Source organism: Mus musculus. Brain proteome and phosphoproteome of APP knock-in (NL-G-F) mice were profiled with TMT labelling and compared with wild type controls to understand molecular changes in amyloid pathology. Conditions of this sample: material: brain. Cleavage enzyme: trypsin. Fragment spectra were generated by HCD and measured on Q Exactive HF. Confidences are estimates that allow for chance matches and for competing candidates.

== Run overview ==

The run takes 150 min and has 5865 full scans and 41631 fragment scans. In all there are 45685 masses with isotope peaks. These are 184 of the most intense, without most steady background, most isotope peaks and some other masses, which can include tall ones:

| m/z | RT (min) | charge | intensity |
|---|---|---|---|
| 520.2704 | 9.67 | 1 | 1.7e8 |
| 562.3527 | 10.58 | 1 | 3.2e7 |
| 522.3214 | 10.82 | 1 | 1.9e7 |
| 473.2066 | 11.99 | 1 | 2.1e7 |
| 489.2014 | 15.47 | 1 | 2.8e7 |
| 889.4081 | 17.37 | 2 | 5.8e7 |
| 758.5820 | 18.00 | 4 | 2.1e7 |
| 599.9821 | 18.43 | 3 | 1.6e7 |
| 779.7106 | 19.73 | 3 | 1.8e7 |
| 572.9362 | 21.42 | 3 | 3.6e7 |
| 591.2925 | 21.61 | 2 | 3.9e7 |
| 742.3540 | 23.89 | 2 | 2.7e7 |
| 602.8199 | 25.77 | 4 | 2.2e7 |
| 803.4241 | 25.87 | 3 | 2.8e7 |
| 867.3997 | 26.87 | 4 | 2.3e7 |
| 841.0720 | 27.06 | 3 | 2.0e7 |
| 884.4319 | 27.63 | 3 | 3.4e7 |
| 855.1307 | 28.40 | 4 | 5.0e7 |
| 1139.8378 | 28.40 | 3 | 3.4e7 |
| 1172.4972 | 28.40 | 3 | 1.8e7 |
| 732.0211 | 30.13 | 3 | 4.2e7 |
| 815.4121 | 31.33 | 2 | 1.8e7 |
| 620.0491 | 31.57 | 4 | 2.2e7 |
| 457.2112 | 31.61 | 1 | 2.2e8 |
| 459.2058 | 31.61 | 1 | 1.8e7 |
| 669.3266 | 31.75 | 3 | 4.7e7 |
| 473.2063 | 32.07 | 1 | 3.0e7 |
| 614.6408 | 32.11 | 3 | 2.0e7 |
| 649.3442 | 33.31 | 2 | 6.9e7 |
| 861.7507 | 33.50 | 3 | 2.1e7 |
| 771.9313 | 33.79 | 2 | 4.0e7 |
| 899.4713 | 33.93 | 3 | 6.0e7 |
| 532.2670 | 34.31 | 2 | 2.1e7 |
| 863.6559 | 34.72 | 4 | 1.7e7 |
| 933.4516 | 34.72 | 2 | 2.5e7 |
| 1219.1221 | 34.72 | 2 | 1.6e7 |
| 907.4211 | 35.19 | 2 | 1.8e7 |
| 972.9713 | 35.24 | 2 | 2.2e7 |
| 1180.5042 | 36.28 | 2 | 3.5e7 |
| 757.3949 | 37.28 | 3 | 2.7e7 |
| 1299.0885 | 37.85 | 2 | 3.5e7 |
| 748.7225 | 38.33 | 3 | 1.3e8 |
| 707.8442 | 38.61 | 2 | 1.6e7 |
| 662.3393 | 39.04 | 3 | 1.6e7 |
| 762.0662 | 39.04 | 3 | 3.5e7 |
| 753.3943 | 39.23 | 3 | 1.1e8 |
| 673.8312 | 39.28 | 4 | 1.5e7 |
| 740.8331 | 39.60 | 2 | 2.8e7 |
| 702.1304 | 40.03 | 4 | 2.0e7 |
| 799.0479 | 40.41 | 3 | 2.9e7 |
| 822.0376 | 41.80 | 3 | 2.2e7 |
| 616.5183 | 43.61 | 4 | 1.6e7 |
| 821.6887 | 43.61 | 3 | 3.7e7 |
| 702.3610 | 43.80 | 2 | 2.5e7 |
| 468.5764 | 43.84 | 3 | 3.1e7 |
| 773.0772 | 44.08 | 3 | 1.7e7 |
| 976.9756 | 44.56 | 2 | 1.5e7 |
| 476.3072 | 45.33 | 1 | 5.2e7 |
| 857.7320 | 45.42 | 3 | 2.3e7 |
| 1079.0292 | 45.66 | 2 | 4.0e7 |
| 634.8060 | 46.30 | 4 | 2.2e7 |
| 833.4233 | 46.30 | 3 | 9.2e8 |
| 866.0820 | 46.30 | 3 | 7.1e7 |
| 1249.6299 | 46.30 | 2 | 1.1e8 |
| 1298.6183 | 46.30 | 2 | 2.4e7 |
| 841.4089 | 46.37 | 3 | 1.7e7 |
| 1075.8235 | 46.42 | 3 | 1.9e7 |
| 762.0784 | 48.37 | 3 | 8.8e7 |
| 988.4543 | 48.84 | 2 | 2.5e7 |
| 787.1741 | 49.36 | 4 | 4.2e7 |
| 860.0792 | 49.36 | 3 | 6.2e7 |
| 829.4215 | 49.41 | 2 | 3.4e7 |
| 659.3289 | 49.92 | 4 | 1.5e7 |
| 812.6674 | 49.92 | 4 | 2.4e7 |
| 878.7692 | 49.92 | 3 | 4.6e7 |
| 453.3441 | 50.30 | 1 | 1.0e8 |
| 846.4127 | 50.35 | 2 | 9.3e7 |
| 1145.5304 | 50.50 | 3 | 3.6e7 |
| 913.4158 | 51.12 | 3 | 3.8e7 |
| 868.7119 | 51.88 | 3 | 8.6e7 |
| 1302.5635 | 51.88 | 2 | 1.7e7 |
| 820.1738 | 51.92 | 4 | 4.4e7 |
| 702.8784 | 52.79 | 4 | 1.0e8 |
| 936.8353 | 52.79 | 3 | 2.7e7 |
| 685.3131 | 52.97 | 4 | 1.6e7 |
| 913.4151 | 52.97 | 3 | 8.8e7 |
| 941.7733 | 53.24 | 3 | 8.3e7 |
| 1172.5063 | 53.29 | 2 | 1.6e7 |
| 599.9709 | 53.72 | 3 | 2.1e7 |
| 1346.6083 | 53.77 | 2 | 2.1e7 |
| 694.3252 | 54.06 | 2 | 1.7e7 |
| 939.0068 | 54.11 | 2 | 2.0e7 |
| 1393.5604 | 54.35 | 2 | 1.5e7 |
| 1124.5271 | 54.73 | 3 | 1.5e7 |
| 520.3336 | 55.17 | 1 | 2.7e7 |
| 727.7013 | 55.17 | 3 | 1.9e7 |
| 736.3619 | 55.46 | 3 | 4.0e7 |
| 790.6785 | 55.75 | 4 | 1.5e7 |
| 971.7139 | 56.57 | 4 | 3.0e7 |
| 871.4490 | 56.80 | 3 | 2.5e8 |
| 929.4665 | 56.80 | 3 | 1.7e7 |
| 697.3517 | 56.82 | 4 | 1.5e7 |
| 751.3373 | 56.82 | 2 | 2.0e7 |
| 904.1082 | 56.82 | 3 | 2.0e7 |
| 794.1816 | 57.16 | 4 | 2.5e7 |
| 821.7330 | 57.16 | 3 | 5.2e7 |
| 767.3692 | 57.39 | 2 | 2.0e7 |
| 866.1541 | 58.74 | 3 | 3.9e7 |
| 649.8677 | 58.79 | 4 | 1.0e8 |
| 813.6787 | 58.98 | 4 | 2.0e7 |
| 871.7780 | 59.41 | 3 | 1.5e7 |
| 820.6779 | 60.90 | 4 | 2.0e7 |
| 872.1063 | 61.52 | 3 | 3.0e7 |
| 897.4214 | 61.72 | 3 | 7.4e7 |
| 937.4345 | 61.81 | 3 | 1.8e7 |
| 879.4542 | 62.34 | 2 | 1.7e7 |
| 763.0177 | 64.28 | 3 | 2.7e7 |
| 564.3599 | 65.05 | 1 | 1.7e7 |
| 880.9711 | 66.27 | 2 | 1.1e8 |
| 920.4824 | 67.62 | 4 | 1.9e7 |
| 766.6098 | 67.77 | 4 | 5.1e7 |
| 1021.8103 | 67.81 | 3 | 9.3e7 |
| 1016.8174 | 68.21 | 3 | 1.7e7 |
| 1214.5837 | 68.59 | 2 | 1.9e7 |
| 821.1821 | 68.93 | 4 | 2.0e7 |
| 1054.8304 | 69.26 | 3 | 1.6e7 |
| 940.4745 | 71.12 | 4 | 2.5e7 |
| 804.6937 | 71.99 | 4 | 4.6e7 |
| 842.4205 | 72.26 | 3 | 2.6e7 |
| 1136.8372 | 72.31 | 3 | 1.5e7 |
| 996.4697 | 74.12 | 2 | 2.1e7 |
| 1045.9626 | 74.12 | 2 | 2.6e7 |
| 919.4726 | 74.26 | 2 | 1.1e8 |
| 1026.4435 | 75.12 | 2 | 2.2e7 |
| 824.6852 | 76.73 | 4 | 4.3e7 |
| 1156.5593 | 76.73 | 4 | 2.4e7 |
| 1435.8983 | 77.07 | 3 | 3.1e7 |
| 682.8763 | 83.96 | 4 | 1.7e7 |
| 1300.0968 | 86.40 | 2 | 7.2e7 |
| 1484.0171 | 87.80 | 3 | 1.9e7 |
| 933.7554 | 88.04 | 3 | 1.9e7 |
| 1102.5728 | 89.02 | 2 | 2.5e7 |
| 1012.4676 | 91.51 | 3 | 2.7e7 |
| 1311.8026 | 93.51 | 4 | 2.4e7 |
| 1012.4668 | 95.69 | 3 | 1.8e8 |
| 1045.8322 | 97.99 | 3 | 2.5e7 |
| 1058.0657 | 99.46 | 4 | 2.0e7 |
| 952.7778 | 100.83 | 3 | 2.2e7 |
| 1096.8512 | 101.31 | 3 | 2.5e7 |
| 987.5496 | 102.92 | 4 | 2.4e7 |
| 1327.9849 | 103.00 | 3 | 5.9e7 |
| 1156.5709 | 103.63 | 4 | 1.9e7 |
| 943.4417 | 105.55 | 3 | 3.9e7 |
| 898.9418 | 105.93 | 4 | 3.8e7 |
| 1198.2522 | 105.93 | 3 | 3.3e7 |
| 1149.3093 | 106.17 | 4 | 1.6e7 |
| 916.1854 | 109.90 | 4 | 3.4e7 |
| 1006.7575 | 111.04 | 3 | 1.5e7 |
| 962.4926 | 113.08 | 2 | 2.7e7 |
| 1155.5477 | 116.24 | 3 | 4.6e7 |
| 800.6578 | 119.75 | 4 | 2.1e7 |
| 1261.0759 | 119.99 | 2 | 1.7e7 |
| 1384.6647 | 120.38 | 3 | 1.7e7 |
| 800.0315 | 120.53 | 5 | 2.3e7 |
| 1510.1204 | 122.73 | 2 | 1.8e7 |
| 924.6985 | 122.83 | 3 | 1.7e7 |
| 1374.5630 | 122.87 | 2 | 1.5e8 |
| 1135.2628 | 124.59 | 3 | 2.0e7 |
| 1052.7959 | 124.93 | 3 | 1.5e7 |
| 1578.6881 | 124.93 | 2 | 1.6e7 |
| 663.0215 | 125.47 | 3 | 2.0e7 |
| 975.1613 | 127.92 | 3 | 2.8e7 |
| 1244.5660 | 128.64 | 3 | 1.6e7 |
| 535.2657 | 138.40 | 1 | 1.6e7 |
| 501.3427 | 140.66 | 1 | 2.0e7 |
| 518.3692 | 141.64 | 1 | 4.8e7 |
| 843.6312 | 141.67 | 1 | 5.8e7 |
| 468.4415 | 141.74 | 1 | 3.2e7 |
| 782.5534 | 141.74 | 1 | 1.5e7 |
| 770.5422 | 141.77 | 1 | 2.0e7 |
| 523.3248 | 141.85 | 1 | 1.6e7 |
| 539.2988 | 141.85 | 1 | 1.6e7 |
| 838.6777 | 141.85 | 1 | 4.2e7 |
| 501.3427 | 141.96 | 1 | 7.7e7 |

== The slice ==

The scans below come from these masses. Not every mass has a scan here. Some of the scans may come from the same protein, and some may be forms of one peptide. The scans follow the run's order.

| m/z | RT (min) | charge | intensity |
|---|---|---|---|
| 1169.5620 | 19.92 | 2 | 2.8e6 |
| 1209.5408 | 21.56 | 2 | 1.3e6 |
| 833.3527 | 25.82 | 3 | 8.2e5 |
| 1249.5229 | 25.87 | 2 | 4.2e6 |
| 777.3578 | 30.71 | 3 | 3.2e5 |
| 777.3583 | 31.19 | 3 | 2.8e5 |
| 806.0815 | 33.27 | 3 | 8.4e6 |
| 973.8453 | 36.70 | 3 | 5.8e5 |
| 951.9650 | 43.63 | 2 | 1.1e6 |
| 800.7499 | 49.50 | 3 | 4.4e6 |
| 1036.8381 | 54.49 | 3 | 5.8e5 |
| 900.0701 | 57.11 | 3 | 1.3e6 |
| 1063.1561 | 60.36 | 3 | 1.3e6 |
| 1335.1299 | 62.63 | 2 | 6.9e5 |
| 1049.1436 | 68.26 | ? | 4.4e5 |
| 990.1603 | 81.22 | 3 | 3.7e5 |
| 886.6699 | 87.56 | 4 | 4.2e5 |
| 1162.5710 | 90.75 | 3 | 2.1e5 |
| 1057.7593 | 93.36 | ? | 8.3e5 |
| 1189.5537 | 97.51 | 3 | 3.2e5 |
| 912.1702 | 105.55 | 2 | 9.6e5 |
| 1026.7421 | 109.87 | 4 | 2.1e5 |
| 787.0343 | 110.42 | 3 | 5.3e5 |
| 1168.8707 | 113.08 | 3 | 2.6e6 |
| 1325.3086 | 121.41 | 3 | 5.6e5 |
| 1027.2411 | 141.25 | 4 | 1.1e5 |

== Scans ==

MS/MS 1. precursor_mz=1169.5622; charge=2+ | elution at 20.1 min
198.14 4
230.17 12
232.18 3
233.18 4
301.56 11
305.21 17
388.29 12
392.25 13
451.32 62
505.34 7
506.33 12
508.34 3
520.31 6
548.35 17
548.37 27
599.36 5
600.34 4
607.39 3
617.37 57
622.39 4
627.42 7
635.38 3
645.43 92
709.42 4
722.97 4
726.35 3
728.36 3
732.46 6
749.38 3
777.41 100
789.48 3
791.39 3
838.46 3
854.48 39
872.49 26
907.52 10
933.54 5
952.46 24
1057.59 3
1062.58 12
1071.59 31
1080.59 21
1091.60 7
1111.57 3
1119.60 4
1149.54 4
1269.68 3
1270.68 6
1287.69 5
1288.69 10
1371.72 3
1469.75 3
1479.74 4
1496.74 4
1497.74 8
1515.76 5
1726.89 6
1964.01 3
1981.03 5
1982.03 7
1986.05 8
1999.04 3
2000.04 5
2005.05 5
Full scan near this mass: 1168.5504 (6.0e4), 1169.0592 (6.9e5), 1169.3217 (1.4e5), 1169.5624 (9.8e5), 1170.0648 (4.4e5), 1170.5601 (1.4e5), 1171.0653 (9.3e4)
Peptide matches:
1. (+304.21)-SQSS(+79.97)DTEQPSPTSGGGK(+304.21)	40%
2. (+304.21)-SQSSDT(+79.97)EQPSPTSGGGK(+304.21)	25%
3. (+304.21)-SQS(+79.97)SDTEQPSPTSGGGK(+304.21)	20%
Peak annotations (top candidate): cleaved tag (305.21), b1 (392.25), y1 (451.32), y2 (508.34), b2 (520.31), y4 (622.39), y5 (709.42), b5-H3PO4 (791.39), y7 (907.52), y9 (1091.60), b8-H3PO4 (1149.54)

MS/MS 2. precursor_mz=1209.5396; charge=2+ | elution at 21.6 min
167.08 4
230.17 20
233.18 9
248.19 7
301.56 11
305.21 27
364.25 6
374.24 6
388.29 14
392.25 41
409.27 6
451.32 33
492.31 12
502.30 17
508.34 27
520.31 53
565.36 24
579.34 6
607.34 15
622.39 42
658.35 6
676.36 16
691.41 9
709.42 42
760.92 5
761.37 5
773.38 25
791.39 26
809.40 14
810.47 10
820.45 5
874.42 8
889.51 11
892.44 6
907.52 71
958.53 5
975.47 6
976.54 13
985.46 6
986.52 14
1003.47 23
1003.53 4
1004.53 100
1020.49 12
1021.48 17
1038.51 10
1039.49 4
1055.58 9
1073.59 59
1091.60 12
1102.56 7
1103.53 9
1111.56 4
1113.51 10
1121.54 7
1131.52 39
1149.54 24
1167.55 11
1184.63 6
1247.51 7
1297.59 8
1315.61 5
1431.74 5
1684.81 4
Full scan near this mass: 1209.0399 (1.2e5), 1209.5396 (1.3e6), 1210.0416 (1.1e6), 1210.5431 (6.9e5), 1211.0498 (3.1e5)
Peptide matches:
1. (+304.21)-SQSSDT(+79.97)EQPS(+79.97)PTSGGGK(+304.21)	80%
2. (+304.21)-SQSS(+79.97)DTEQPS(+79.97)PTSGGGK(+304.21)	20%
Peak annotations (top candidate): cleaved tag (305.21), a1 (364.25), b1 (392.25), y1 (451.32), a2 (492.31), b2-H2O (502.30), y2 (508.34), b2 (520.31), y3 (565.36), a3 (579.34), b3 (607.34), y4 (622.39), b4-H2O (676.36), y5-H2O (691.41), y5 (709.42), b5-H2O (791.39), b5 (809.40), y6 (810.47), y7-H2O (889.51), b6-H3PO4 (892.44), y7 (907.52), y8-H3PO4 (976.54), b7-H3PO4 (1021.48), y9-H3PO4 (1073.59), b8-H3PO4 (1149.54), b8 (1247.51)

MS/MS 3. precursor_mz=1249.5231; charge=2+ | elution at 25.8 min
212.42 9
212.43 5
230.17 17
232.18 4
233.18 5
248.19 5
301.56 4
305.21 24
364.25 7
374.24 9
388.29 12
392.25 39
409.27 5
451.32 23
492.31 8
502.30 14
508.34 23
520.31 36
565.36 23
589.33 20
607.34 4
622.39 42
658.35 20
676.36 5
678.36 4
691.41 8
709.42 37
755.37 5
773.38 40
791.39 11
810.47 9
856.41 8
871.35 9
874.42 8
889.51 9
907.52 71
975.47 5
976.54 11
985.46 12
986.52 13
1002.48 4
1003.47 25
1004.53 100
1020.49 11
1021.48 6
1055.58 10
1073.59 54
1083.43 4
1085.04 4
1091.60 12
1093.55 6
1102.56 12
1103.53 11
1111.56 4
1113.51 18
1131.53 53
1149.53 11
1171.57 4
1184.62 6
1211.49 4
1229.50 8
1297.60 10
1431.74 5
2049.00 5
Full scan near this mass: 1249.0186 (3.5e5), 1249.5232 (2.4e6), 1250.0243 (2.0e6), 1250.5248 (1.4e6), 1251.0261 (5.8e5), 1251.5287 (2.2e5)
Peptide matches:
1. (+304.21)-SQSS(+79.97)DT(+79.97)EQPS(+79.97)PTSGGGK(+304.21)	60%
2. (+304.21)-SQS(+79.97)SDT(+79.97)EQPS(+79.97)PTSGGGK(+304.21)	35%
Peak annotations (top candidate): cleaved tag (305.21), a1 (364.25), b1 (392.25), y1 (451.32), a2 (492.31), b2-H2O (502.30), y2 (508.34), b2 (520.31), y3 (565.36), b3-H2O (589.33), b3 (607.34), y4 (622.39), b4-H3PO4 (676.36), y5-H2O (691.41), y5 (709.42), b5-H3PO4 (791.39), y6 (810.47), b5-H2O (871.35), y7-H2O (889.51), y7 (907.52), y8-H3PO4 (976.54), y9-H3PO4 (1073.59), y9 (1171.57), b8-H3PO4 (1229.50)

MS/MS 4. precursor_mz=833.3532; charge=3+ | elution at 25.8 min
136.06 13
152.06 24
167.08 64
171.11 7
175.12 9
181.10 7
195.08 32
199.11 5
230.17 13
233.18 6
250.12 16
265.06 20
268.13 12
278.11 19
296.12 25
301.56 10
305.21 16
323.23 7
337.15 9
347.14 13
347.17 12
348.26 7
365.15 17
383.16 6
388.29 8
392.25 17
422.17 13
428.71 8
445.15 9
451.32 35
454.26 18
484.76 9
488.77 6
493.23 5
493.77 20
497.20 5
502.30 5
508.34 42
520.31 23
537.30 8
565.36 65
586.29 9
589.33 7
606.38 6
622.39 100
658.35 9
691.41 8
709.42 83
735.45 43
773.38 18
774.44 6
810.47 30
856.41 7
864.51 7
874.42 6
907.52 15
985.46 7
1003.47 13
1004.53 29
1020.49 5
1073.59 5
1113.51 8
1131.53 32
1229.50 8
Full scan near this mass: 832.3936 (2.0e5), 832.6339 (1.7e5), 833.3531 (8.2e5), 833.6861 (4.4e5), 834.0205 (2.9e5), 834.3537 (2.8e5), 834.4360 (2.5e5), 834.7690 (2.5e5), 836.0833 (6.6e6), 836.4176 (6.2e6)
Peptide matches:
1. (+304.21)-SQS(+79.97)S(+79.97)DTEQPS(+79.97)PTSGGGK(+304.21)	40%
2. (+304.21)-SQS(+79.97)SDT(+79.97)EQPS(+79.97)PTSGGGK(+304.21)	30%
3. (+304.21)-SQSS(+79.97)DT(+79.97)EQPS(+79.97)PTSGGGK(+304.21)	25%
Peak annotations (top candidate): internal-PT-CO (171.11), internal-PT-H2O (181.10), internal-PT (199.11), internal-PS(+79.97) (265.06), cleaved tag (305.21), b1 (392.25), y1 (451.32), y7++ (454.26), y8-H3PO4++ (488.77), b2-H2O (502.30), y2 (508.34), b2 (520.31), y9-H3PO4++ (537.30), y3 (565.36), y9++ (586.29), b3-H3PO4 (589.33), y4 (622.39), y5-H2O (691.41), y5 (709.42), y6 (810.47), y7 (907.52), y9-H3PO4 (1073.59), b8-H3PO4 (1229.50)

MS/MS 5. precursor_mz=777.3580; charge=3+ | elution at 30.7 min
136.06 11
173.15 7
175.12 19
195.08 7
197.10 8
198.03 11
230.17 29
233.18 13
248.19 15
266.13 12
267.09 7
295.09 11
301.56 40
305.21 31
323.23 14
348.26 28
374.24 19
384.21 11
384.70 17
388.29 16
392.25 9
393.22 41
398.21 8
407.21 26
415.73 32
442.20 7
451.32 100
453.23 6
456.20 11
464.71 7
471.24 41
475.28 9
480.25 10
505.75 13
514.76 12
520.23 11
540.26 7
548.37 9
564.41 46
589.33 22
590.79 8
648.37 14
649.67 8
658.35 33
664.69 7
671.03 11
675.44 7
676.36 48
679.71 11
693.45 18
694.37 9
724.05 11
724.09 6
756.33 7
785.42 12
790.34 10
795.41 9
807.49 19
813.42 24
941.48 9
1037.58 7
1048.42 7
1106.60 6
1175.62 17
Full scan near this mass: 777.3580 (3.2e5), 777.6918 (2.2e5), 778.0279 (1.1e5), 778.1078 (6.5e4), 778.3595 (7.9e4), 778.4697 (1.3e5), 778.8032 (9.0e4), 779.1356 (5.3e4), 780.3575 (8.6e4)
Peptide matches:
1. (+304.21)-ST(+79.97)NSHQSS(+79.97)TENELK(+304.21)	50%
2. (+304.21)-S(+79.97)TNSHQSS(+79.97)TENELK(+304.21)	30%
3. (+304.21)-STNS(+79.97)HQSS(+79.97)TENELK(+304.21)	10%
Peak annotations (top candidate): internal-HQ (266.13), cleaved tag (305.21), b1 (392.25), b5-H3PO4++ (407.21), y1 (451.32), b5++ (456.20), b6-H3PO4++ (471.24), b2-H3PO4 (475.28), b7-H3PO4++ (514.76), b6++ (520.23), y2 (564.41), b3-H3PO4 (589.33), y3-H2O (675.44), b4-H3PO4 (676.36), y3 (693.45), b4-H2O (756.33), y4 (807.49), b5-H3PO4 (813.42), b6-H3PO4 (941.48), y6 (1037.58), y7-H3PO4 (1106.60)

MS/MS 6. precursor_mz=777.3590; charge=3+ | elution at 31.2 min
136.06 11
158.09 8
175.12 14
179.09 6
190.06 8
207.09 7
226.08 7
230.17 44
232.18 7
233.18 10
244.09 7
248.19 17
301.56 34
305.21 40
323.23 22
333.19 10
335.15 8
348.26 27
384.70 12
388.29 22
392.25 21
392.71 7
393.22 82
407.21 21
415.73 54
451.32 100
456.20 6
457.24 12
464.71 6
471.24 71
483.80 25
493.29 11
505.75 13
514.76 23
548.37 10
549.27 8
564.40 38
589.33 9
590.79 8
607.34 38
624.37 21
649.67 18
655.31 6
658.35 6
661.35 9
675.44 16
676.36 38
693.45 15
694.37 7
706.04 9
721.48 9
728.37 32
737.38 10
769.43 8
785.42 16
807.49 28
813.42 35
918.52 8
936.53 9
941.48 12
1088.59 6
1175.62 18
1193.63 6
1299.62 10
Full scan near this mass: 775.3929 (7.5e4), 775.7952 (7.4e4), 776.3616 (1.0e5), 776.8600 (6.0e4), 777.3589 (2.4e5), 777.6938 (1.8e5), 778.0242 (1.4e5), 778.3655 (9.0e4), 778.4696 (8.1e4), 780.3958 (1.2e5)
Peptide matches:
1. (+304.21)-STNS(+79.97)HQSS(+79.97)TENELK(+304.21)	50%
2. (+304.21)-STNS(+79.97)HQSST(+79.97)ENELK(+304.21)	40%
3. (+304.21)-STNS(+79.97)HQS(+79.97)STENELK(+304.21)	5%
Peak annotations (top candidate): internal-EN-H2O (226.08), internal-EN (244.09), cleaved tag (305.21), b1 (392.25), b5-H3PO4++ (407.21), y1 (451.32), b5++ (456.20), b6-H3PO4++ (471.24), b2 (493.29), b7-H3PO4++ (514.76), y2 (564.40), b3-H2O (589.33), b3 (607.34), y9-H3PO4++ (661.35), y3-H2O (675.44), b4-H3PO4 (676.36), y3 (693.45), y4 (807.49), b5-H3PO4 (813.42), y5-H2O (918.52), y5 (936.53), b6-H3PO4 (941.48), y8-H3PO4 (1193.63)

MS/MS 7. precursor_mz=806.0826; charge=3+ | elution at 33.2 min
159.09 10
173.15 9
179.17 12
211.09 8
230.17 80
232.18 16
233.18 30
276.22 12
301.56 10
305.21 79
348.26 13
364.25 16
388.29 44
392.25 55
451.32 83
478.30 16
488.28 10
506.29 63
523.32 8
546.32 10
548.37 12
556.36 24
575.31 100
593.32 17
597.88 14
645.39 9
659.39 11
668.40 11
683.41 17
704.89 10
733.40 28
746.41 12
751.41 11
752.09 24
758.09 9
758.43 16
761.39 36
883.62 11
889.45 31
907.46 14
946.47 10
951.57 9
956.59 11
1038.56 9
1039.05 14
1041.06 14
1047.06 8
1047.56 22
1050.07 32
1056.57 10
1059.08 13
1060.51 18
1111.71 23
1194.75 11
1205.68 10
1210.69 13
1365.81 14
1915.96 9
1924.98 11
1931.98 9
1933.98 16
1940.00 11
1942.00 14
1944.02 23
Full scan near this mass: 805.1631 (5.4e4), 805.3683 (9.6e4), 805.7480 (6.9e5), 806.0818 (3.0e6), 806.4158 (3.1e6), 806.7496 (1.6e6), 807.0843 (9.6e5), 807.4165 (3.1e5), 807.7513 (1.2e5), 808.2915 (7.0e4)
Peptide matches:
1. (+304.21)-SNS(+79.97)WQGNM(+15.99)GGNK(+304.21)K(+304.21)	99%
Peak annotations: imm(W) (159.09), cleaved tag (305.21), a1 (364.25), b1 (392.25), y1 (451.32), a2 (478.30), b2-H2O (488.28), b2 (506.29), y5++ (556.36), b3-H3PO4 (575.31), b4-H3PO4 (761.39), y2 (883.62), b5-H3PO4 (889.45), b6-H3PO4 (946.47), b7-H3PO4 (1060.51), y5 (1111.71), y6-CH4SO (1194.75), y8-CH4SO (1365.81)

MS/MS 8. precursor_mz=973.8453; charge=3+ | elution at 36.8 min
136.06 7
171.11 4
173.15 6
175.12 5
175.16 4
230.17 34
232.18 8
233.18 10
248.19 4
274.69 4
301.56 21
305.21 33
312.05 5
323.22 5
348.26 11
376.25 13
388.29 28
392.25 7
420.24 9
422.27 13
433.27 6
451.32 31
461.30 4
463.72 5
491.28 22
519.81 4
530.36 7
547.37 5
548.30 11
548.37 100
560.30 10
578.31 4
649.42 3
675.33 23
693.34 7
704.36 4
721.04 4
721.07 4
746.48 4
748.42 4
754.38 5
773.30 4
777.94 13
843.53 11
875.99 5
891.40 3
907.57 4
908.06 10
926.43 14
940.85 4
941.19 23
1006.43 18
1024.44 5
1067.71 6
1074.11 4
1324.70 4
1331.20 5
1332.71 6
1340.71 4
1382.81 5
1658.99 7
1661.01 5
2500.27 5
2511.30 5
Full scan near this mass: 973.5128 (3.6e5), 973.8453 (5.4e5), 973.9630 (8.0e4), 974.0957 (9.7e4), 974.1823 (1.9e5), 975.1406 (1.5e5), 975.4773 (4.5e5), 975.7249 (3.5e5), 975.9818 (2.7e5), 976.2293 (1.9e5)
Peptide matches:
1. (+304.21)-ADSDS(+79.97)EDK(+304.21)GEESK(+304.21)PK(+304.21) via the M+1 peak	90%
2. (+304.21)-ADS(+79.97)DSEDK(+304.21)GEESK(+304.21)PK(+304.21) via the M+1 peak	10%
Peak annotations (top candidate): y2++ (274.69), cleaved tag (305.21), a1 (348.26), b1 (376.25), y1 (451.32), b2 (491.28), y2-H2O (530.36), y2 (548.37), b3-H2O (560.30), b3 (578.31), b4-H2O (675.33), b4 (693.34), internal-K(+304.21)GEE (748.42), b6-H3PO4 (891.40), y8++ (908.06), p-H3PO4+++ (940.85), p-H3PO4+++ 13C (941.19), b7-H3PO4 (1006.43), y4 (1067.71), y7 (1382.81)

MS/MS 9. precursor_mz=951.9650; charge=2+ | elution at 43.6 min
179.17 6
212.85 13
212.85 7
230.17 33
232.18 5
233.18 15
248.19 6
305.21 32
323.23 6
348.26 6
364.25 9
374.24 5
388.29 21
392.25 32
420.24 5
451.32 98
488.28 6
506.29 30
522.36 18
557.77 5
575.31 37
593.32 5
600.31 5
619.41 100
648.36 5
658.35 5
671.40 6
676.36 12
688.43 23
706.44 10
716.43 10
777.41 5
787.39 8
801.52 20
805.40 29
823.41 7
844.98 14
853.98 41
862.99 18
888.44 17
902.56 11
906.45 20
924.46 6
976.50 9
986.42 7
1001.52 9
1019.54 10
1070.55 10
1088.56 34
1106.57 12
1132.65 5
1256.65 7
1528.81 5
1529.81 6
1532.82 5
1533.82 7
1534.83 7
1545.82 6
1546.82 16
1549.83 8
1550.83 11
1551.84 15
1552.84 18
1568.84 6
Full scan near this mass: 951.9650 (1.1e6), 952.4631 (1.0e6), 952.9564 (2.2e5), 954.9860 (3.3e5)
Peptide matches:
1. (+304.21)-SNS(+79.97)TETLS(+79.97)PAK(+304.21)	80%
2. (+304.21)-SNST(+79.97)ETLS(+79.97)PAK(+304.21)	15%
Peak annotations (top candidate): cleaved tag (305.21), a1 (364.25), b1 (392.25), y1 (451.32), b2-H2O (488.28), b2 (506.29), y2 (522.36), b3-H3PO4 (575.31), y3 (619.41), b4-H3PO4 (676.36), y4-H3PO4 (688.43), y5-H3PO4 (801.52), b5-H3PO4 (805.40), y6-H3PO4 (902.56), b6-H3PO4 (906.45), b6-H2O (986.42), b7-H3PO4 (1019.54), y8-H3PO4 (1132.65)

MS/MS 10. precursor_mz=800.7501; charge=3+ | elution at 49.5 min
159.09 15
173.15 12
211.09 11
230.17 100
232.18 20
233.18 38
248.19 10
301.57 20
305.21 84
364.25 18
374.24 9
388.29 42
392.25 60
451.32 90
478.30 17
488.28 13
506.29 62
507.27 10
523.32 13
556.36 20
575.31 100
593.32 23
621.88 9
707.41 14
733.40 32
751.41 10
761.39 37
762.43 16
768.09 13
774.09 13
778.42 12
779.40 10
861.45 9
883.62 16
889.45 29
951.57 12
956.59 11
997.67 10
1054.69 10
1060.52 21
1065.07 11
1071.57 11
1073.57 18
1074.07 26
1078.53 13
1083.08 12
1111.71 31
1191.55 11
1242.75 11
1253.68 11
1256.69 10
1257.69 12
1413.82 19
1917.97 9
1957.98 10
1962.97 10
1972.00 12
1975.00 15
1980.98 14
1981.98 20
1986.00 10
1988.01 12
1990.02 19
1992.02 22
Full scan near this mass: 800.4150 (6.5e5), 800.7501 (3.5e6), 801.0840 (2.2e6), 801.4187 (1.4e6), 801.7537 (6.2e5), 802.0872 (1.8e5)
Compared with scan 7, the neutral mass is about 16.00 Da lighter. The peaks in common include that scan's b1, b2, y1, y2, y5 and y5++.
Peptide matches:
1. (+304.21)-SNS(+79.97)WQGNMGGNK(+304.21)K(+304.21)	99%
Peak annotations: imm(W) (159.09), cleaved tag (305.21), a1 (364.25), b1 (392.25), y1 (451.32), a2 (478.30), b2-H2O (488.28), b2 (506.29), y5++ (556.36), b3-H3PO4 (575.31), y6++ (621.88), y8++ (707.41), b4-H3PO4 (761.39), p-H3PO4+++ (768.09), y2 (883.62), b5-H3PO4 (889.45), y3 (997.67), y4 (1054.69), b7-H3PO4 (1060.52), y5 (1111.71), b8-H3PO4 (1191.55), y6 (1242.75), y8 (1413.82)

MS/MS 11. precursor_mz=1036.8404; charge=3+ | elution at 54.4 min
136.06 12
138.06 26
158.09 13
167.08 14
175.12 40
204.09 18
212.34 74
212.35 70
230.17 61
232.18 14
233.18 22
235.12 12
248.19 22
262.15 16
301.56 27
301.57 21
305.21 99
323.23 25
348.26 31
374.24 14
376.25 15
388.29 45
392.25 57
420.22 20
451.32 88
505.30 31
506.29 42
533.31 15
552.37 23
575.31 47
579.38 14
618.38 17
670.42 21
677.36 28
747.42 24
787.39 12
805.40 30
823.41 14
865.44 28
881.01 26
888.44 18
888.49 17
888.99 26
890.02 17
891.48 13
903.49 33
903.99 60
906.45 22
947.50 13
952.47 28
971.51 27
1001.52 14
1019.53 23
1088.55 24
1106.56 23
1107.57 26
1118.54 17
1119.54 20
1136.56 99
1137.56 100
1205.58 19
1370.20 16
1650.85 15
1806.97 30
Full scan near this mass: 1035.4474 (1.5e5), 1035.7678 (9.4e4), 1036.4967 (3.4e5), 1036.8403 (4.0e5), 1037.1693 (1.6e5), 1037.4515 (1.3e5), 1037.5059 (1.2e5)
Peptide matches:
1. (+304.21)-SNSTET(+79.97)LSPAK(+304.21)S(+79.97)PSSSTGSIASSR via the M+1 peak	55%
2. (+304.21)-SNSTETLS(+79.97)PAK(+304.21)S(+79.97)PSSSTGSIASSR via the M+1 peak	20%
3. (+304.21)-SNS(+79.97)TETLSPAK(+304.21)S(+79.97)PSSSTGSIASSR via the M+1 peak	10%
Peak annotations (top candidate): y1-NH3 (158.09), y1 (175.12), y2 (262.15), cleaved tag (305.21), b1 (392.25), y4 (420.22), b2 (506.29), y5 (533.31), b3-H2O (575.31), y7 (677.36), b5-H2O (805.40), b5 (823.41), y9 (865.44), y16-H3PO4++ (903.49), y16-H3PO4++ 13C (903.99), b6-H3PO4 (906.45), y10 (952.47), b7-H3PO4 (1019.53), b8-H3PO4 (1106.56), b8-H3PO4 13C (1107.57), y12-H2O (1118.54), y12-H2O 13C (1119.54), y12 (1136.56), y12 13C (1137.56), y13-H3PO4 (1205.58)

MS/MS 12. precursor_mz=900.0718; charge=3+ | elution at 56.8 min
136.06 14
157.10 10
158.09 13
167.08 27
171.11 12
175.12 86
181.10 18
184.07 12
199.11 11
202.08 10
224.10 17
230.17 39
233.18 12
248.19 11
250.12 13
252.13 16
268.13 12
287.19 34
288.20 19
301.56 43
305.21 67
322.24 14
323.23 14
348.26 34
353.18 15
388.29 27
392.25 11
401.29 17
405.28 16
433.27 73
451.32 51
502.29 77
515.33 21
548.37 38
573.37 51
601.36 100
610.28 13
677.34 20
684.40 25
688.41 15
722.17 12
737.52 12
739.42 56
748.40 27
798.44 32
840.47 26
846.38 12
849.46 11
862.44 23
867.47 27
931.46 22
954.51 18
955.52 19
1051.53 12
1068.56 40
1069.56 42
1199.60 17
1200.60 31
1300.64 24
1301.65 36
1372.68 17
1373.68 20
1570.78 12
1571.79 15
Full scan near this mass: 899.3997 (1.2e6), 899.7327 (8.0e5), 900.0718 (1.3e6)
Peptide matches:
1. (+304.21)-QS(+79.97)VM(+15.99)NS(+79.97)PTATMNNTHSNILR via the M+2 peak	95%
Peak annotations: y1-NH3 (158.09), internal-PT-CO (171.11), y1 (175.12), internal-PT-H2O (181.10), internal-SN-H2O (184.07), internal-PT (199.11), internal-SN (202.08), y2 (288.20), cleaved tag (305.21), y3 (401.29), a1 (405.28), b1 (433.27), b2-H3PO4 (502.29), y4 (515.33), b3-H3PO4 (601.36), y12-H2O++ (677.34), y6 (739.42), b4-H3PO4 (748.40), y7 (840.47), b4 (846.38), b5-H3PO4 (862.44), y8 (954.51), y8 13C (955.52), y9-NH3 (1051.53), y9 (1068.56), y9 13C (1069.56), y10 (1199.60), y10 13C (1200.60), y11 (1300.64), y11 13C (1301.65)

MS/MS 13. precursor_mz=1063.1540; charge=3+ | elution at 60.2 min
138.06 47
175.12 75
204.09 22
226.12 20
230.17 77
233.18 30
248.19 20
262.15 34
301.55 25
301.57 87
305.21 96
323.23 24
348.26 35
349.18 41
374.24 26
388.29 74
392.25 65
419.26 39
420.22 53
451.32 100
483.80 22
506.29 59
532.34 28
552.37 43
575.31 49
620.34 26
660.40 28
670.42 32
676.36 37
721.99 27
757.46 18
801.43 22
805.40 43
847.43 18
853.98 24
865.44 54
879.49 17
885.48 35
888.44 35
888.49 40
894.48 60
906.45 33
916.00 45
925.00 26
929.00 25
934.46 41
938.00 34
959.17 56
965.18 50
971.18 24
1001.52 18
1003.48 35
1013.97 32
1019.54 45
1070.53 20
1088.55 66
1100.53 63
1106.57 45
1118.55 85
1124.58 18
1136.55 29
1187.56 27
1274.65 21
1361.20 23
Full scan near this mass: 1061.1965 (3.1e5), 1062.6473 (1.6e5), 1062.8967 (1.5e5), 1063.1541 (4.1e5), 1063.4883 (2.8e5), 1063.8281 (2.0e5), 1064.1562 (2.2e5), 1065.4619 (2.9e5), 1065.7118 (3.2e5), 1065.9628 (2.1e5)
Peptide matches:
1. (+304.21)-SNSTET(+79.97)LSPAK(+304.21)S(+79.97)PSS(+79.97)STGSIASSR	35%
2. (+304.21)-SNSTET(+79.97)LSPAK(+304.21)S(+79.97)PSSS(+79.97)TGSIASSR	20%
3. (+304.21)-SNSTET(+79.97)LSPAK(+304.21)S(+79.97)PSSST(+79.97)GSIASSR	20%
4. (+304.21)-SNSTETLS(+79.97)PAK(+304.21)S(+79.97)PSS(+79.97)STGSIASSR	5%
Peak annotations (top candidate): y1 (175.12), y2 (262.15), cleaved tag (305.21), y3 (349.18), b1 (392.25), y4 (420.22), b2 (506.29), b3-H2O (575.31), y6 (620.34), b4-H2O (676.36), b5-H2O (805.40), y9-H2O (847.43), b11-H3PO4++ (853.98), y9 (865.44), b6-H3PO4 (906.45), y10-H3PO4 (934.46), b7-H3PO4 (1019.54), b8-H3PO4 (1106.57), y12-H3PO4 (1118.55), b10-H3PO4 (1274.65)

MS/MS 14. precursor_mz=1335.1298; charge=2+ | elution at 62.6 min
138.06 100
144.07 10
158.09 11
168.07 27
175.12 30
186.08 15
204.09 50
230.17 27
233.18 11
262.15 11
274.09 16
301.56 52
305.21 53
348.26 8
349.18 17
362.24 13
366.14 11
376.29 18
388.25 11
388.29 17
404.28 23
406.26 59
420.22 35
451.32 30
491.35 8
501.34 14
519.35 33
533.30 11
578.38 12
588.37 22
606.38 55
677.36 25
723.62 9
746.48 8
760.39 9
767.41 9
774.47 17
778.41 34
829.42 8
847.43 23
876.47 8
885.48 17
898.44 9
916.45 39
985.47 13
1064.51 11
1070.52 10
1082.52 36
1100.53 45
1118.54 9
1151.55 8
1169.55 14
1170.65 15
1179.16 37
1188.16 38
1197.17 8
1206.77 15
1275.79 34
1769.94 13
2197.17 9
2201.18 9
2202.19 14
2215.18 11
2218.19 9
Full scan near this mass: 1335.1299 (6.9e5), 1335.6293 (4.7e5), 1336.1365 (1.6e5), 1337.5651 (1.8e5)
Peptide matches:
1. (+304.21)-TLSPAK(+304.21)S(+79.97)PSS(+79.97)S(+79.97)TGSIASSR	45%
2. (+304.21)-TLSPAK(+304.21)S(+79.97)PS(+79.97)SS(+79.97)TGSIASSR	25%
3. (+304.21)-TLSPAK(+304.21)S(+79.97)PSS(+79.97)ST(+79.97)GSIASSR	10%
4. (+304.21)-TLSPAK(+304.21)S(+79.97)PS(+79.97)SST(+79.97)GSIASSR	5%
Peak annotations (top candidate): y1-NH3 (158.09), y1 (175.12), y2 (262.15), cleaved tag (305.21), y3 (349.18), b1 (406.26), y4 (420.22), a2 (491.35), b2-H2O (501.34), b2 (519.35), y5 (533.30), a3 (578.38), b3-H2O (588.37), b3 (606.38), y7 (677.36), a5 (746.48), y8-H2O (760.39), b5 (774.47), y8 (778.41), y9-H3PO4 (847.43), b6 (1206.77), b7-H3PO4 (1275.79)

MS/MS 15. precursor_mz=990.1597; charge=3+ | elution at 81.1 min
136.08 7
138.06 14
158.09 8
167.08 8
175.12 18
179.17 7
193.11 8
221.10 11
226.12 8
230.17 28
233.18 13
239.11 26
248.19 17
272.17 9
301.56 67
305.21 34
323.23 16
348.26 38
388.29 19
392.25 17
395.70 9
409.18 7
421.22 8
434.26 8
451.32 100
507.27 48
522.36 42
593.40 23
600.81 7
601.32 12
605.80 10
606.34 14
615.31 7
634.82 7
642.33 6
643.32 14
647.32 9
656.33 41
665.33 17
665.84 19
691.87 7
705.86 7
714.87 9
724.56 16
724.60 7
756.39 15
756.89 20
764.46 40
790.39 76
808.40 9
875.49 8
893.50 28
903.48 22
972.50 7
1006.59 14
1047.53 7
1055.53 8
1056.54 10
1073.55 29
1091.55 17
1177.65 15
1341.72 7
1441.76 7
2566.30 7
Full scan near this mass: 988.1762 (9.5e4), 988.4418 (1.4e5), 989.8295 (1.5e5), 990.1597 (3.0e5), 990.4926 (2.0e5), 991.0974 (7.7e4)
Peptide matches:
1. (+304.21)-SDVS(+79.97)DISTHTVTYGNIEGNAAK(+304.21) via the M+1 peak	80%
2. (+304.21)-SDVSDIS(+79.97)THTVTYGNIEGNAAK(+304.21) via the M+1 peak	15%
Peak annotations (top candidate): imm(Y) (136.08), internal-TH-H2O (221.10), internal-TH (239.11), cleaved tag (305.21), b1 (392.25), y1 (451.32), b2 (507.27), y2 (522.36), y3 (593.40), b3 (606.34), b10-H3PO4++ (665.33), b10-H3PO4++ 13C (665.84), b11-H3PO4++ (714.87), y5 (764.46), b5-H3PO4 (790.39), y6-H2O (875.49), y6 (893.50), b6-H3PO4 (903.48), y7 (1006.59), b8-H3PO4 (1091.55), y9 (1177.65), y11 (1441.76)

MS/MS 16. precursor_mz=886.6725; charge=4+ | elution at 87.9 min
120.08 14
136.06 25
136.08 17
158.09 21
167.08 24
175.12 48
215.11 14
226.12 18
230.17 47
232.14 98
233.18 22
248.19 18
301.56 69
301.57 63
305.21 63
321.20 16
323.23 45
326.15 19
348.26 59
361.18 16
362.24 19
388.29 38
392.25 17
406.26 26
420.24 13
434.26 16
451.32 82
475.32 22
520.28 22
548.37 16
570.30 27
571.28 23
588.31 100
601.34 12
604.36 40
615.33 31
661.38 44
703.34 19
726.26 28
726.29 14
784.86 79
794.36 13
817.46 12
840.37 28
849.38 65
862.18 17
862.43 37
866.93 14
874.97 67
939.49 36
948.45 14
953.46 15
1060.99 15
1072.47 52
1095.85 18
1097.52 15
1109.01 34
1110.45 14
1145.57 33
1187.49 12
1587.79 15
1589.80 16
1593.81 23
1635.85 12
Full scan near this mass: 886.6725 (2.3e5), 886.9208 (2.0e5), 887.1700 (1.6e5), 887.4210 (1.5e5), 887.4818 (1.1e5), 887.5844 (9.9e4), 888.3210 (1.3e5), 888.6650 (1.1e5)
Peptide matches:
1. (+304.21)-GLEGPWERPPPLDEPQRDGNS(+79.97)EDQVEGR	99%
Peak annotations: y1-NH3 (158.09), y1 (175.12), y2-NH3 (215.11), internal-PQ (226.12), y2 (232.14), cleaved tag (305.21), y3 (361.18), b1 (362.24), b2 (475.32), internal-PPPLD (520.28), y5-H2O (570.30), y5-NH3 (571.28), y5 (588.31), b3 (604.36), b8++ (615.33), b4 (661.38), y6 (703.34), y14-H3PO4++ (784.86), b12++ (817.46), y15-H3PO4++ (849.38), p-H3PO4++++ (862.18), p-H3PO4++++ 13C (862.43), b13++ (874.97), b14++ (939.49), y10-H3PO4 (1072.47), y20-H3PO4++ (1109.01), y11-H3PO4 (1187.49)

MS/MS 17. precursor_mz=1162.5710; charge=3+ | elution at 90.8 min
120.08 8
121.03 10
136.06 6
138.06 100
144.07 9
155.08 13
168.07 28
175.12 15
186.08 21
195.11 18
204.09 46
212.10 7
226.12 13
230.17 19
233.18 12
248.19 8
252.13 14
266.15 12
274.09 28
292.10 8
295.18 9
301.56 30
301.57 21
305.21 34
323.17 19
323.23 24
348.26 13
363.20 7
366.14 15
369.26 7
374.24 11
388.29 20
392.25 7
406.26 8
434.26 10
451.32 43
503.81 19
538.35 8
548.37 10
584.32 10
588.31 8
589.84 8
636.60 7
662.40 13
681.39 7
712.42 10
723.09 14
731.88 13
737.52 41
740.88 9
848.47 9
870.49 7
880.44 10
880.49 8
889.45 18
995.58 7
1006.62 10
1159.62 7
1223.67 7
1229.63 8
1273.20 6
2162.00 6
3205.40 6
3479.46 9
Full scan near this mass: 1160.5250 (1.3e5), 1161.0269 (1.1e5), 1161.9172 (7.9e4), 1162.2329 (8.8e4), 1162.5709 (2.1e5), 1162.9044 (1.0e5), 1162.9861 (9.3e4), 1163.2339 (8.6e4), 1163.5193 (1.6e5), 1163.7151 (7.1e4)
Peptide matches:
1. (+304.21)-K(+304.21)PGDGDS(+79.97)FYSDFPPGGSTNSASSSK(+304.21) via the M+1 peak	45%
2. (+304.21)-K(+304.21)PGDGDSFYS(+79.97)DFPPGGSTNSASSSK(+304.21) via the M+1 peak	40%
Peak annotations (top candidate): imm(F) (120.08), internal-PGG (212.10), internal-PPG (252.13), cleaved tag (305.21), b1++ (369.26), y1 (451.32), b4++ (503.81), y2 (538.35), b6++ (589.84), y4 (712.42), y13-H2O++ (731.88), b1 (737.52), y13++ (740.88), y6 (870.49), b11-H3PO4++ (880.44), b4 (1006.62), y10 (1229.63)

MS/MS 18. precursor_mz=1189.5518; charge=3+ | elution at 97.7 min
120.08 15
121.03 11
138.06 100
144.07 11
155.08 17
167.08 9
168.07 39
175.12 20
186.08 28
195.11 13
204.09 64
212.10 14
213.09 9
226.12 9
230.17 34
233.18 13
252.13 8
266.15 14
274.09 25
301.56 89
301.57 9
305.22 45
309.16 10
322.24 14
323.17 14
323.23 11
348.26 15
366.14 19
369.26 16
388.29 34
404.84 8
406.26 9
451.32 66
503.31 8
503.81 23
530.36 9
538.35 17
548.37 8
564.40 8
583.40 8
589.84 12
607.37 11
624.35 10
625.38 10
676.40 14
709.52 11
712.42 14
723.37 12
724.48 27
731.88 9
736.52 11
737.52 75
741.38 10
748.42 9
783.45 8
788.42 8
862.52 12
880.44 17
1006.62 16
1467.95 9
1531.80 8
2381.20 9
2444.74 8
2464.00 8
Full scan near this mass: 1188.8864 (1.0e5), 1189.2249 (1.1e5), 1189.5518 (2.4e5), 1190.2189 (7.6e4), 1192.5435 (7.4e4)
Peptide matches:
1. (+304.21)-K(+304.21)PGDGDS(+79.97)FYSDFPPGGSTNS(+79.97)ASSSK(+304.21) via the M+2 peak	25%
2. (+304.21)-K(+304.21)PGDGDS(+79.97)FYSDFPPGGS(+79.97)TNSASSSK(+304.21) via the M+2 peak	20%
3. (+304.21)-K(+304.21)PGDGDSFYS(+79.97)DFPPGGSTNS(+79.97)ASSSK(+304.21) via the M+2 peak	15%
4. (+304.21)-K(+304.21)PGDGDS(+79.97)FYSDFPPGGST(+79.97)NSASSSK(+304.21) via the M+2 peak	10%
Peak annotations (top candidate): imm(F) (120.08), internal-PGG (212.10), internal-PPG (252.13), cleaved tag (305.22), internal-PPGG (309.16), b1++ (369.26), y1 (451.32), b4++ (503.81), y2 (538.35), b6++ (589.84), y3-H2O (607.37), b7-H3PO4++ (624.35), y3 (625.38), a1 (709.52), y4 (712.42), y13-H3PO4++ (731.88), b1 (737.52), y5 (783.45), b11-H3PO4++ (880.44), b4 (1006.62)

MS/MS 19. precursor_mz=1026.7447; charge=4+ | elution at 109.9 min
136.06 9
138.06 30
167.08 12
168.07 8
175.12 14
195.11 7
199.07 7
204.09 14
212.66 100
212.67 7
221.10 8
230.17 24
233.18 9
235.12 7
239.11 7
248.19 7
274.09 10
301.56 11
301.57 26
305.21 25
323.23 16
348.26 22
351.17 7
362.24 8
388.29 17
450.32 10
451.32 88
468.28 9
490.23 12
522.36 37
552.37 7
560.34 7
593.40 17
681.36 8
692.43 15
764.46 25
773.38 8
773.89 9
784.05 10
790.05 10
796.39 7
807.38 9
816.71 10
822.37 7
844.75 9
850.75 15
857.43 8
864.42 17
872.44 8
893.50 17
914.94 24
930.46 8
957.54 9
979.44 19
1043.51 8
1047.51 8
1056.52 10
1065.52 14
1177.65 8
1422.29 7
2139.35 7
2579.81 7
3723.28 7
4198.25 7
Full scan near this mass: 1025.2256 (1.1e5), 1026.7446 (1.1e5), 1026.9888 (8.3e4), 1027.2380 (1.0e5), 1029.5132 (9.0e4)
Peptide matches:
1. (+304.21)-YSGHDDLIRS(+79.97)DVS(+79.97)DISTHTVTYGNIEGNAAK(+304.21)	30%
2. (+304.21)-YSGHDDLIRS(+79.97)DVSDIS(+79.97)THTVTYGNIEGNAAK(+304.21)	20%
3. (+304.21)-YSGHDDLIRS(+79.97)DVSDIST(+79.97)HTVTYGNIEGNAAK(+304.21)	10%
4. (+304.21)-YSGHDDLIRS(+79.97)DVSDISTHT(+79.97)VTYGNIEGNAAK(+304.21)	10%
Peak annotations (top candidate): cleaved tag (305.21), y1 (451.32), b1 (468.28), b6++ (490.23), y2 (522.36), y3 (593.40), b9++ (681.36), y5 (764.46), b11-H3PO4++ (773.38), b11-H3PO4++ 13C (773.89), b11++ (822.37), b5 (864.42), y6 (893.50), b6 (979.44), y9 (1177.65)

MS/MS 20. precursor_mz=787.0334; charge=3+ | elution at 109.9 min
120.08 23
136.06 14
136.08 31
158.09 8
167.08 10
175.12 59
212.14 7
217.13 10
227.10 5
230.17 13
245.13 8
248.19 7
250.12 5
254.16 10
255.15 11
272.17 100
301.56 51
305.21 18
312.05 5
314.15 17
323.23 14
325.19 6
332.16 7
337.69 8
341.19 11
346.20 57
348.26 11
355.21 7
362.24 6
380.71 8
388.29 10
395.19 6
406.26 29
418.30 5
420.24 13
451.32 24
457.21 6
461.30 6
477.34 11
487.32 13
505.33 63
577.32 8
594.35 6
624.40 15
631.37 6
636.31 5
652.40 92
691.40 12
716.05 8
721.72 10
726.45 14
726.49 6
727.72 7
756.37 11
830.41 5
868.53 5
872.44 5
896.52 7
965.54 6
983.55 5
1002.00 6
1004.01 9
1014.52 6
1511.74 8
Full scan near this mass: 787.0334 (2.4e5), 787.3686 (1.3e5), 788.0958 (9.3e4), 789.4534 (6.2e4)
Peptide matches:
1. (+304.21)-TVFPFSYQES(+79.97)PPRS(+79.97)PR	95%
Peak annotations: imm(F) (120.08), imm(Y) (136.08), y1-NH3 (158.09), y1 (175.12), internal-FP-CO (217.13), internal-FP (245.13), y2-H2O (254.16), y2-NH3 (255.15), y2 (272.17), cleaved tag (305.21), internal-PFS-H2O (314.15), internal-PFS (332.16), y3-H3PO4 (341.19), y6-H3PO4++ (346.20), y6++ (395.19), b1 (406.26), a2 (477.34), b2-H2O (487.32), b2 (505.33), y5-H3PO4 (594.35), a3 (624.40), b3 (652.40), y6-H3PO4 (691.40), a5 (868.53), b5 (896.52), b6-H2O (965.54), b6 (983.55)

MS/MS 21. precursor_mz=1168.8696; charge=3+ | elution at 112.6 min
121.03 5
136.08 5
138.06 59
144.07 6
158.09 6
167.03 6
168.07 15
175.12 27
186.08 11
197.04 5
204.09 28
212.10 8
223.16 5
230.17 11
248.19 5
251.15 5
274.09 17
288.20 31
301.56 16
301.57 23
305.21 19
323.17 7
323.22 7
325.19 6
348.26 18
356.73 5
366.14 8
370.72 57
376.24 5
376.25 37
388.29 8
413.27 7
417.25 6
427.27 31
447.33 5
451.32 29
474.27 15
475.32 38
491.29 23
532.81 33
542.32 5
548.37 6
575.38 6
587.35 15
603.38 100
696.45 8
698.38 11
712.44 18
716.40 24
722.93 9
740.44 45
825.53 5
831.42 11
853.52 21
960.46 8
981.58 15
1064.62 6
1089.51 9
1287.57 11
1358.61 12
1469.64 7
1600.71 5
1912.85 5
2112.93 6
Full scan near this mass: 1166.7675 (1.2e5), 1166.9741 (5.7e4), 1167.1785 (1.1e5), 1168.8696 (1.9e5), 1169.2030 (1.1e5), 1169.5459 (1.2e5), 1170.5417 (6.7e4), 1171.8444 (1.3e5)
Peptide matches:
1. (+304.21)-AVQHLQT(+79.97)ISNLSENQAS(+79.97)EEEDELGELR via the M+1 peak	85%
Peak annotations: y1-NH3 (158.09), y1 (175.12), internal-HL-CO (223.16), internal-HL (251.15), y2 (288.20), cleaved tag (305.21), a1 (348.26), b4++ (370.72), b1 (376.25), y3 (417.25), b5++ (427.27), a2 (447.33), y4 (474.27), b2 (475.32), b6++ (491.29), b7-H3PO4++ (532.81), a3 (575.38), y5 (587.35), b3 (603.38), y6-H2O (698.38), a4 (712.44), y6 (716.40), b4 (740.44), a5 (825.53), y7 (831.42), b5 (853.52), y8 (960.46), b6 (981.58), b7-H3PO4 (1064.62), y9 (1089.51), y11-H3PO4 (1287.57), y12-H3PO4 (1358.61), y14-H3PO4 (1600.71)

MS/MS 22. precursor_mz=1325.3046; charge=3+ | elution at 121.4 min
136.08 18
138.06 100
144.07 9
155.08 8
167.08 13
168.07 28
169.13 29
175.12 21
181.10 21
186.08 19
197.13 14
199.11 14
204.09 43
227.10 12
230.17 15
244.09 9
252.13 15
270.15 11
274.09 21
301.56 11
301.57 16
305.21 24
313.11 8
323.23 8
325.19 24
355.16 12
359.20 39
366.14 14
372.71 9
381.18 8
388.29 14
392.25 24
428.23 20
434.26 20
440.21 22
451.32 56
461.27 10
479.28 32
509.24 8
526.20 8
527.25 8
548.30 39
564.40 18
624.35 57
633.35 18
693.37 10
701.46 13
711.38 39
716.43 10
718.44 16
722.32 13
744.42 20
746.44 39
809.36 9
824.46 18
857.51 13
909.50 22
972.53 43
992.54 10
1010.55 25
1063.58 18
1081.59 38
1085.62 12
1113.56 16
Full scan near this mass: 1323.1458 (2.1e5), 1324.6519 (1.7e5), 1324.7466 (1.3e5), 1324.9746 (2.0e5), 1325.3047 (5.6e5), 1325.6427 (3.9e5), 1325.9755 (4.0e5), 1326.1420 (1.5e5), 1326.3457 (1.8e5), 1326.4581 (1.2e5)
Peptide matches:
1. (+304.21)-ENPVLDIVS(+79.97)N(+0.98)PEQSAVEQGDSNSSFNEHLK(+304.21) via the M+1 peak	25%
2. (+304.21)-ENPVLDIVS(+79.97)NPEQSAVEQGDSN(+0.98)SSFNEHLK(+304.21) via the M+1 peak	20%
3. (+304.21)-ENPVLDIVS(+79.97)NPEQSAVEQGDSNSSFN(+0.98)EHLK(+304.21) via the M+1 peak	15%
4. (+304.21)-ENPVLDIVS(+79.97)NPEQ(+0.98)SAVEQGDSNSSFNEHLK(+304.21) via the M+1 peak	5%
Peak annotations (top candidate): cleaved tag (305.21), internal-PEQ (355.16), b1 (434.26), y1 (451.32), b2 (548.30), y2 (564.40), y3 (701.46), a4 (716.43), b4 (744.42), b5 (857.51), b6 (972.53), b7 (1085.62)

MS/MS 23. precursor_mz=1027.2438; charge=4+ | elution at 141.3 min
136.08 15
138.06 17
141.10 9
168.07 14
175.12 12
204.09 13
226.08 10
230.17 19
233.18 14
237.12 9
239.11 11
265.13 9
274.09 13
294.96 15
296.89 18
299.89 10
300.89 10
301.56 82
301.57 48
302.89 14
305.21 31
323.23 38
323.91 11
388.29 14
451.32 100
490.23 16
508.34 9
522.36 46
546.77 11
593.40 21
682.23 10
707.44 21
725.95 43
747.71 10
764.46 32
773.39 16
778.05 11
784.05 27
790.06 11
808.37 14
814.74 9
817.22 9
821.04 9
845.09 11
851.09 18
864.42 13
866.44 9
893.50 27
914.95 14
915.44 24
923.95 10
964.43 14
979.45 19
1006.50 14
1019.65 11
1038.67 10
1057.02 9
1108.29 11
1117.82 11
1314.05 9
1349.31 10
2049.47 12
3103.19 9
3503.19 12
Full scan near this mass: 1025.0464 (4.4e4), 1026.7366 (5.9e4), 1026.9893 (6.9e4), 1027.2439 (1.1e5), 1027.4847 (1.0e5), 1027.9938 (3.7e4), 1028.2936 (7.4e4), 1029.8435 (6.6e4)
Peptide matches:
1. (+304.21)-YSGHDDLIRS(+79.97)DVSDIS(+79.97)THTVTYGNIEGNAAK(+304.21) via the M+2 peak	30%
2. (+304.21)-YSGHDDLIRS(+79.97)DVSDISTHTVTY(+79.97)GNIEGNAAK(+304.21) via the M+2 peak	15%
3. (+304.21)-YSGHDDLIRS(+79.97)DVSDIST(+79.97)HTVTYGNIEGNAAK(+304.21) via the M+2 peak	15%
4. (+304.21)-YSGHDDLIRS(+79.97)DVSDISTHT(+79.97)VTYGNIEGNAAK(+304.21) via the M+2 peak	15%
Peak annotations (top candidate): imm(Y) (136.08), cleaved tag (305.21), y1 (451.32), b6++ (490.23), y2 (522.36), b7++ (546.77), y3 (593.40), y4 (707.44), y5 (764.46), b11-H3PO4++ (773.39), b5 (864.42), b13-H3PO4++ (866.44), y6 (893.50), b14-H3PO4++ (923.95), b14-NH3++ (964.43), b6 (979.45)

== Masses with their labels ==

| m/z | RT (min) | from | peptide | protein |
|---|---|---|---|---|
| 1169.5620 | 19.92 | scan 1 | (+304.21)-SQSS(+79.97)DTEQPSPTSGGGK(+304.21) (site uncertain) | Eif4b |
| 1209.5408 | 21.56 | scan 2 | (+304.21)-SQSSDT(+79.97)EQPS(+79.97)PTSGGGK(+304.21) (site uncertain) | Eif4b |
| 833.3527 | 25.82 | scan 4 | (+304.21)-SQS(+79.97)S(+79.97)DTEQPS(+79.97)PTSGGGK(+304.21) (site uncertain) | Eif4b |
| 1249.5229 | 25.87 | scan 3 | (+304.21)-SQSS(+79.97)DT(+79.97)EQPS(+79.97)PTSGGGK(+304.21) (site uncertain) | Eif4b |
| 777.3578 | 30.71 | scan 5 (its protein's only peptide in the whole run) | (+304.21)-ST(+79.97)NSHQSS(+79.97)TENELK(+304.21) (site uncertain) | R3hdm1 (rests on one peptide) |
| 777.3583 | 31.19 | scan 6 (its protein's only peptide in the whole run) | (+304.21)-STNS(+79.97)HQSS(+79.97)TENELK(+304.21) (site uncertain) | R3hdm1 (rests on one peptide) |
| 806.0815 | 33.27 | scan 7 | (+304.21)-SNS(+79.97)WQGNM(+15.99)GGNK(+304.21)K(+304.21) | Adam22 |
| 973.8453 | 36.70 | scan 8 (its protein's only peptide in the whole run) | (+304.21)-ADSDS(+79.97)EDK(+304.21)GEESK(+304.21)PK(+304.21) via the M+1 peak (site uncertain) | Cbx1 (rests on one peptide) |
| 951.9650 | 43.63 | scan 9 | (+304.21)-SNS(+79.97)TETLS(+79.97)PAK(+304.21) (site uncertain) | Adam22 |
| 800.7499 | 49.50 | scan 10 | (+304.21)-SNS(+79.97)WQGNMGGNK(+304.21)K(+304.21) | Adam22 |
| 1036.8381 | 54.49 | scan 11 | (+304.21)-SNSTET(+79.97)LSPAK(+304.21)S(+79.97)PSSSTGSIASSR via the M+1 peak (site uncertain) | Adam22 |
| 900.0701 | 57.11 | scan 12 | (+304.21)-QS(+79.97)VM(+15.99)NS(+79.97)PTATMNNTHSNILR via the M+2 peak | Grin2b |
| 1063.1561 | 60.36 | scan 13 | (+304.21)-SNSTET(+79.97)LSPAK(+304.21)S(+79.97)PSS(+79.97)STGSIASSR (only a guess) | Adam22, if the peptide is right |
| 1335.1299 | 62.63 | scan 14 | (+304.21)-TLSPAK(+304.21)S(+79.97)PSS(+79.97)S(+79.97)TGSIASSR (site uncertain) | Adam22 |
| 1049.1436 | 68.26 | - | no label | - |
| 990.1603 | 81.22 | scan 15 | (+304.21)-SDVS(+79.97)DISTHTVTYGNIEGNAAK(+304.21) via the M+1 peak (site uncertain) | Grin2b |
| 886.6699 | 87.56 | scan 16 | (+304.21)-GLEGPWERPPPLDEPQRDGNS(+79.97)EDQVEGR | Ppp1r1b |
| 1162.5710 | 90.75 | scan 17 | (+304.21)-K(+304.21)PGDGDS(+79.97)FYSDFPPGGSTNSASSSK(+304.21) via the M+1 peak (site uncertain) | Adam22 |
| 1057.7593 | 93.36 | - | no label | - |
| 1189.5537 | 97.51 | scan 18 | (+304.21)-K(+304.21)PGDGDS(+79.97)FYSDFPPGGSTNS(+79.97)ASSSK(+304.21) via the M+2 peak (only a guess) | Adam22, if the peptide is right |
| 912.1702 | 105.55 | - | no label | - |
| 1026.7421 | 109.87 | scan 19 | (+304.21)-YSGHDDLIRS(+79.97)DVS(+79.97)DISTHTVTYGNIEGNAAK(+304.21) (only a guess) | Grin2b, if the peptide is right |
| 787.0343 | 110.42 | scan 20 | (+304.21)-TVFPFSYQES(+79.97)PPRS(+79.97)PR | Prkag2 |
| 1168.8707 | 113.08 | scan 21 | (+304.21)-AVQHLQT(+79.97)ISNLSENQAS(+79.97)EEEDELGELR via the M+1 peak | Ppp1r1b |
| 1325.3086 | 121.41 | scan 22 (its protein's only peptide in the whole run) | (+304.21)-ENPVLDIVS(+79.97)N(+0.98)PEQSAVEQGDSNSSFNEHLK(+304.21) via the M+1 peak (only a guess) | Tp53bp1, if the peptide is right (rests on one peptide) |
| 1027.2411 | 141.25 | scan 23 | (+304.21)-YSGHDDLIRS(+79.97)DVSDIS(+79.97)THTVTYGNIEGNAAK(+304.21) via the M+2 peak (only a guess) | Grin2b, if the peptide is right |

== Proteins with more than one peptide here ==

- Scans 7, 9, 10, 11, 14 and 17: 5 peptides of Disintegrin and metalloproteinase domain-containing protein 22 (Adam22, Q9R1V6). These scans cover residues 775-799, 830-842 and 853-876 of its 904 residues. Scans 13 and 18 may belong here too.
- Scans 12 and 15: 2 peptides of Glutamate receptor ionotropic, NMDA 2B (Grin2b, Q01097). These scans cover residues 881-900 and 1058-1079 of its 1482 residues. Scans 19 and 23 may belong here too.
- Scans 16 and 21: 2 peptides of Protein phosphatase 1 regulatory subunit 1B (Ppp1r1b, Q60829). These scans cover residues 81-107 and 151-178 of its 194 residues.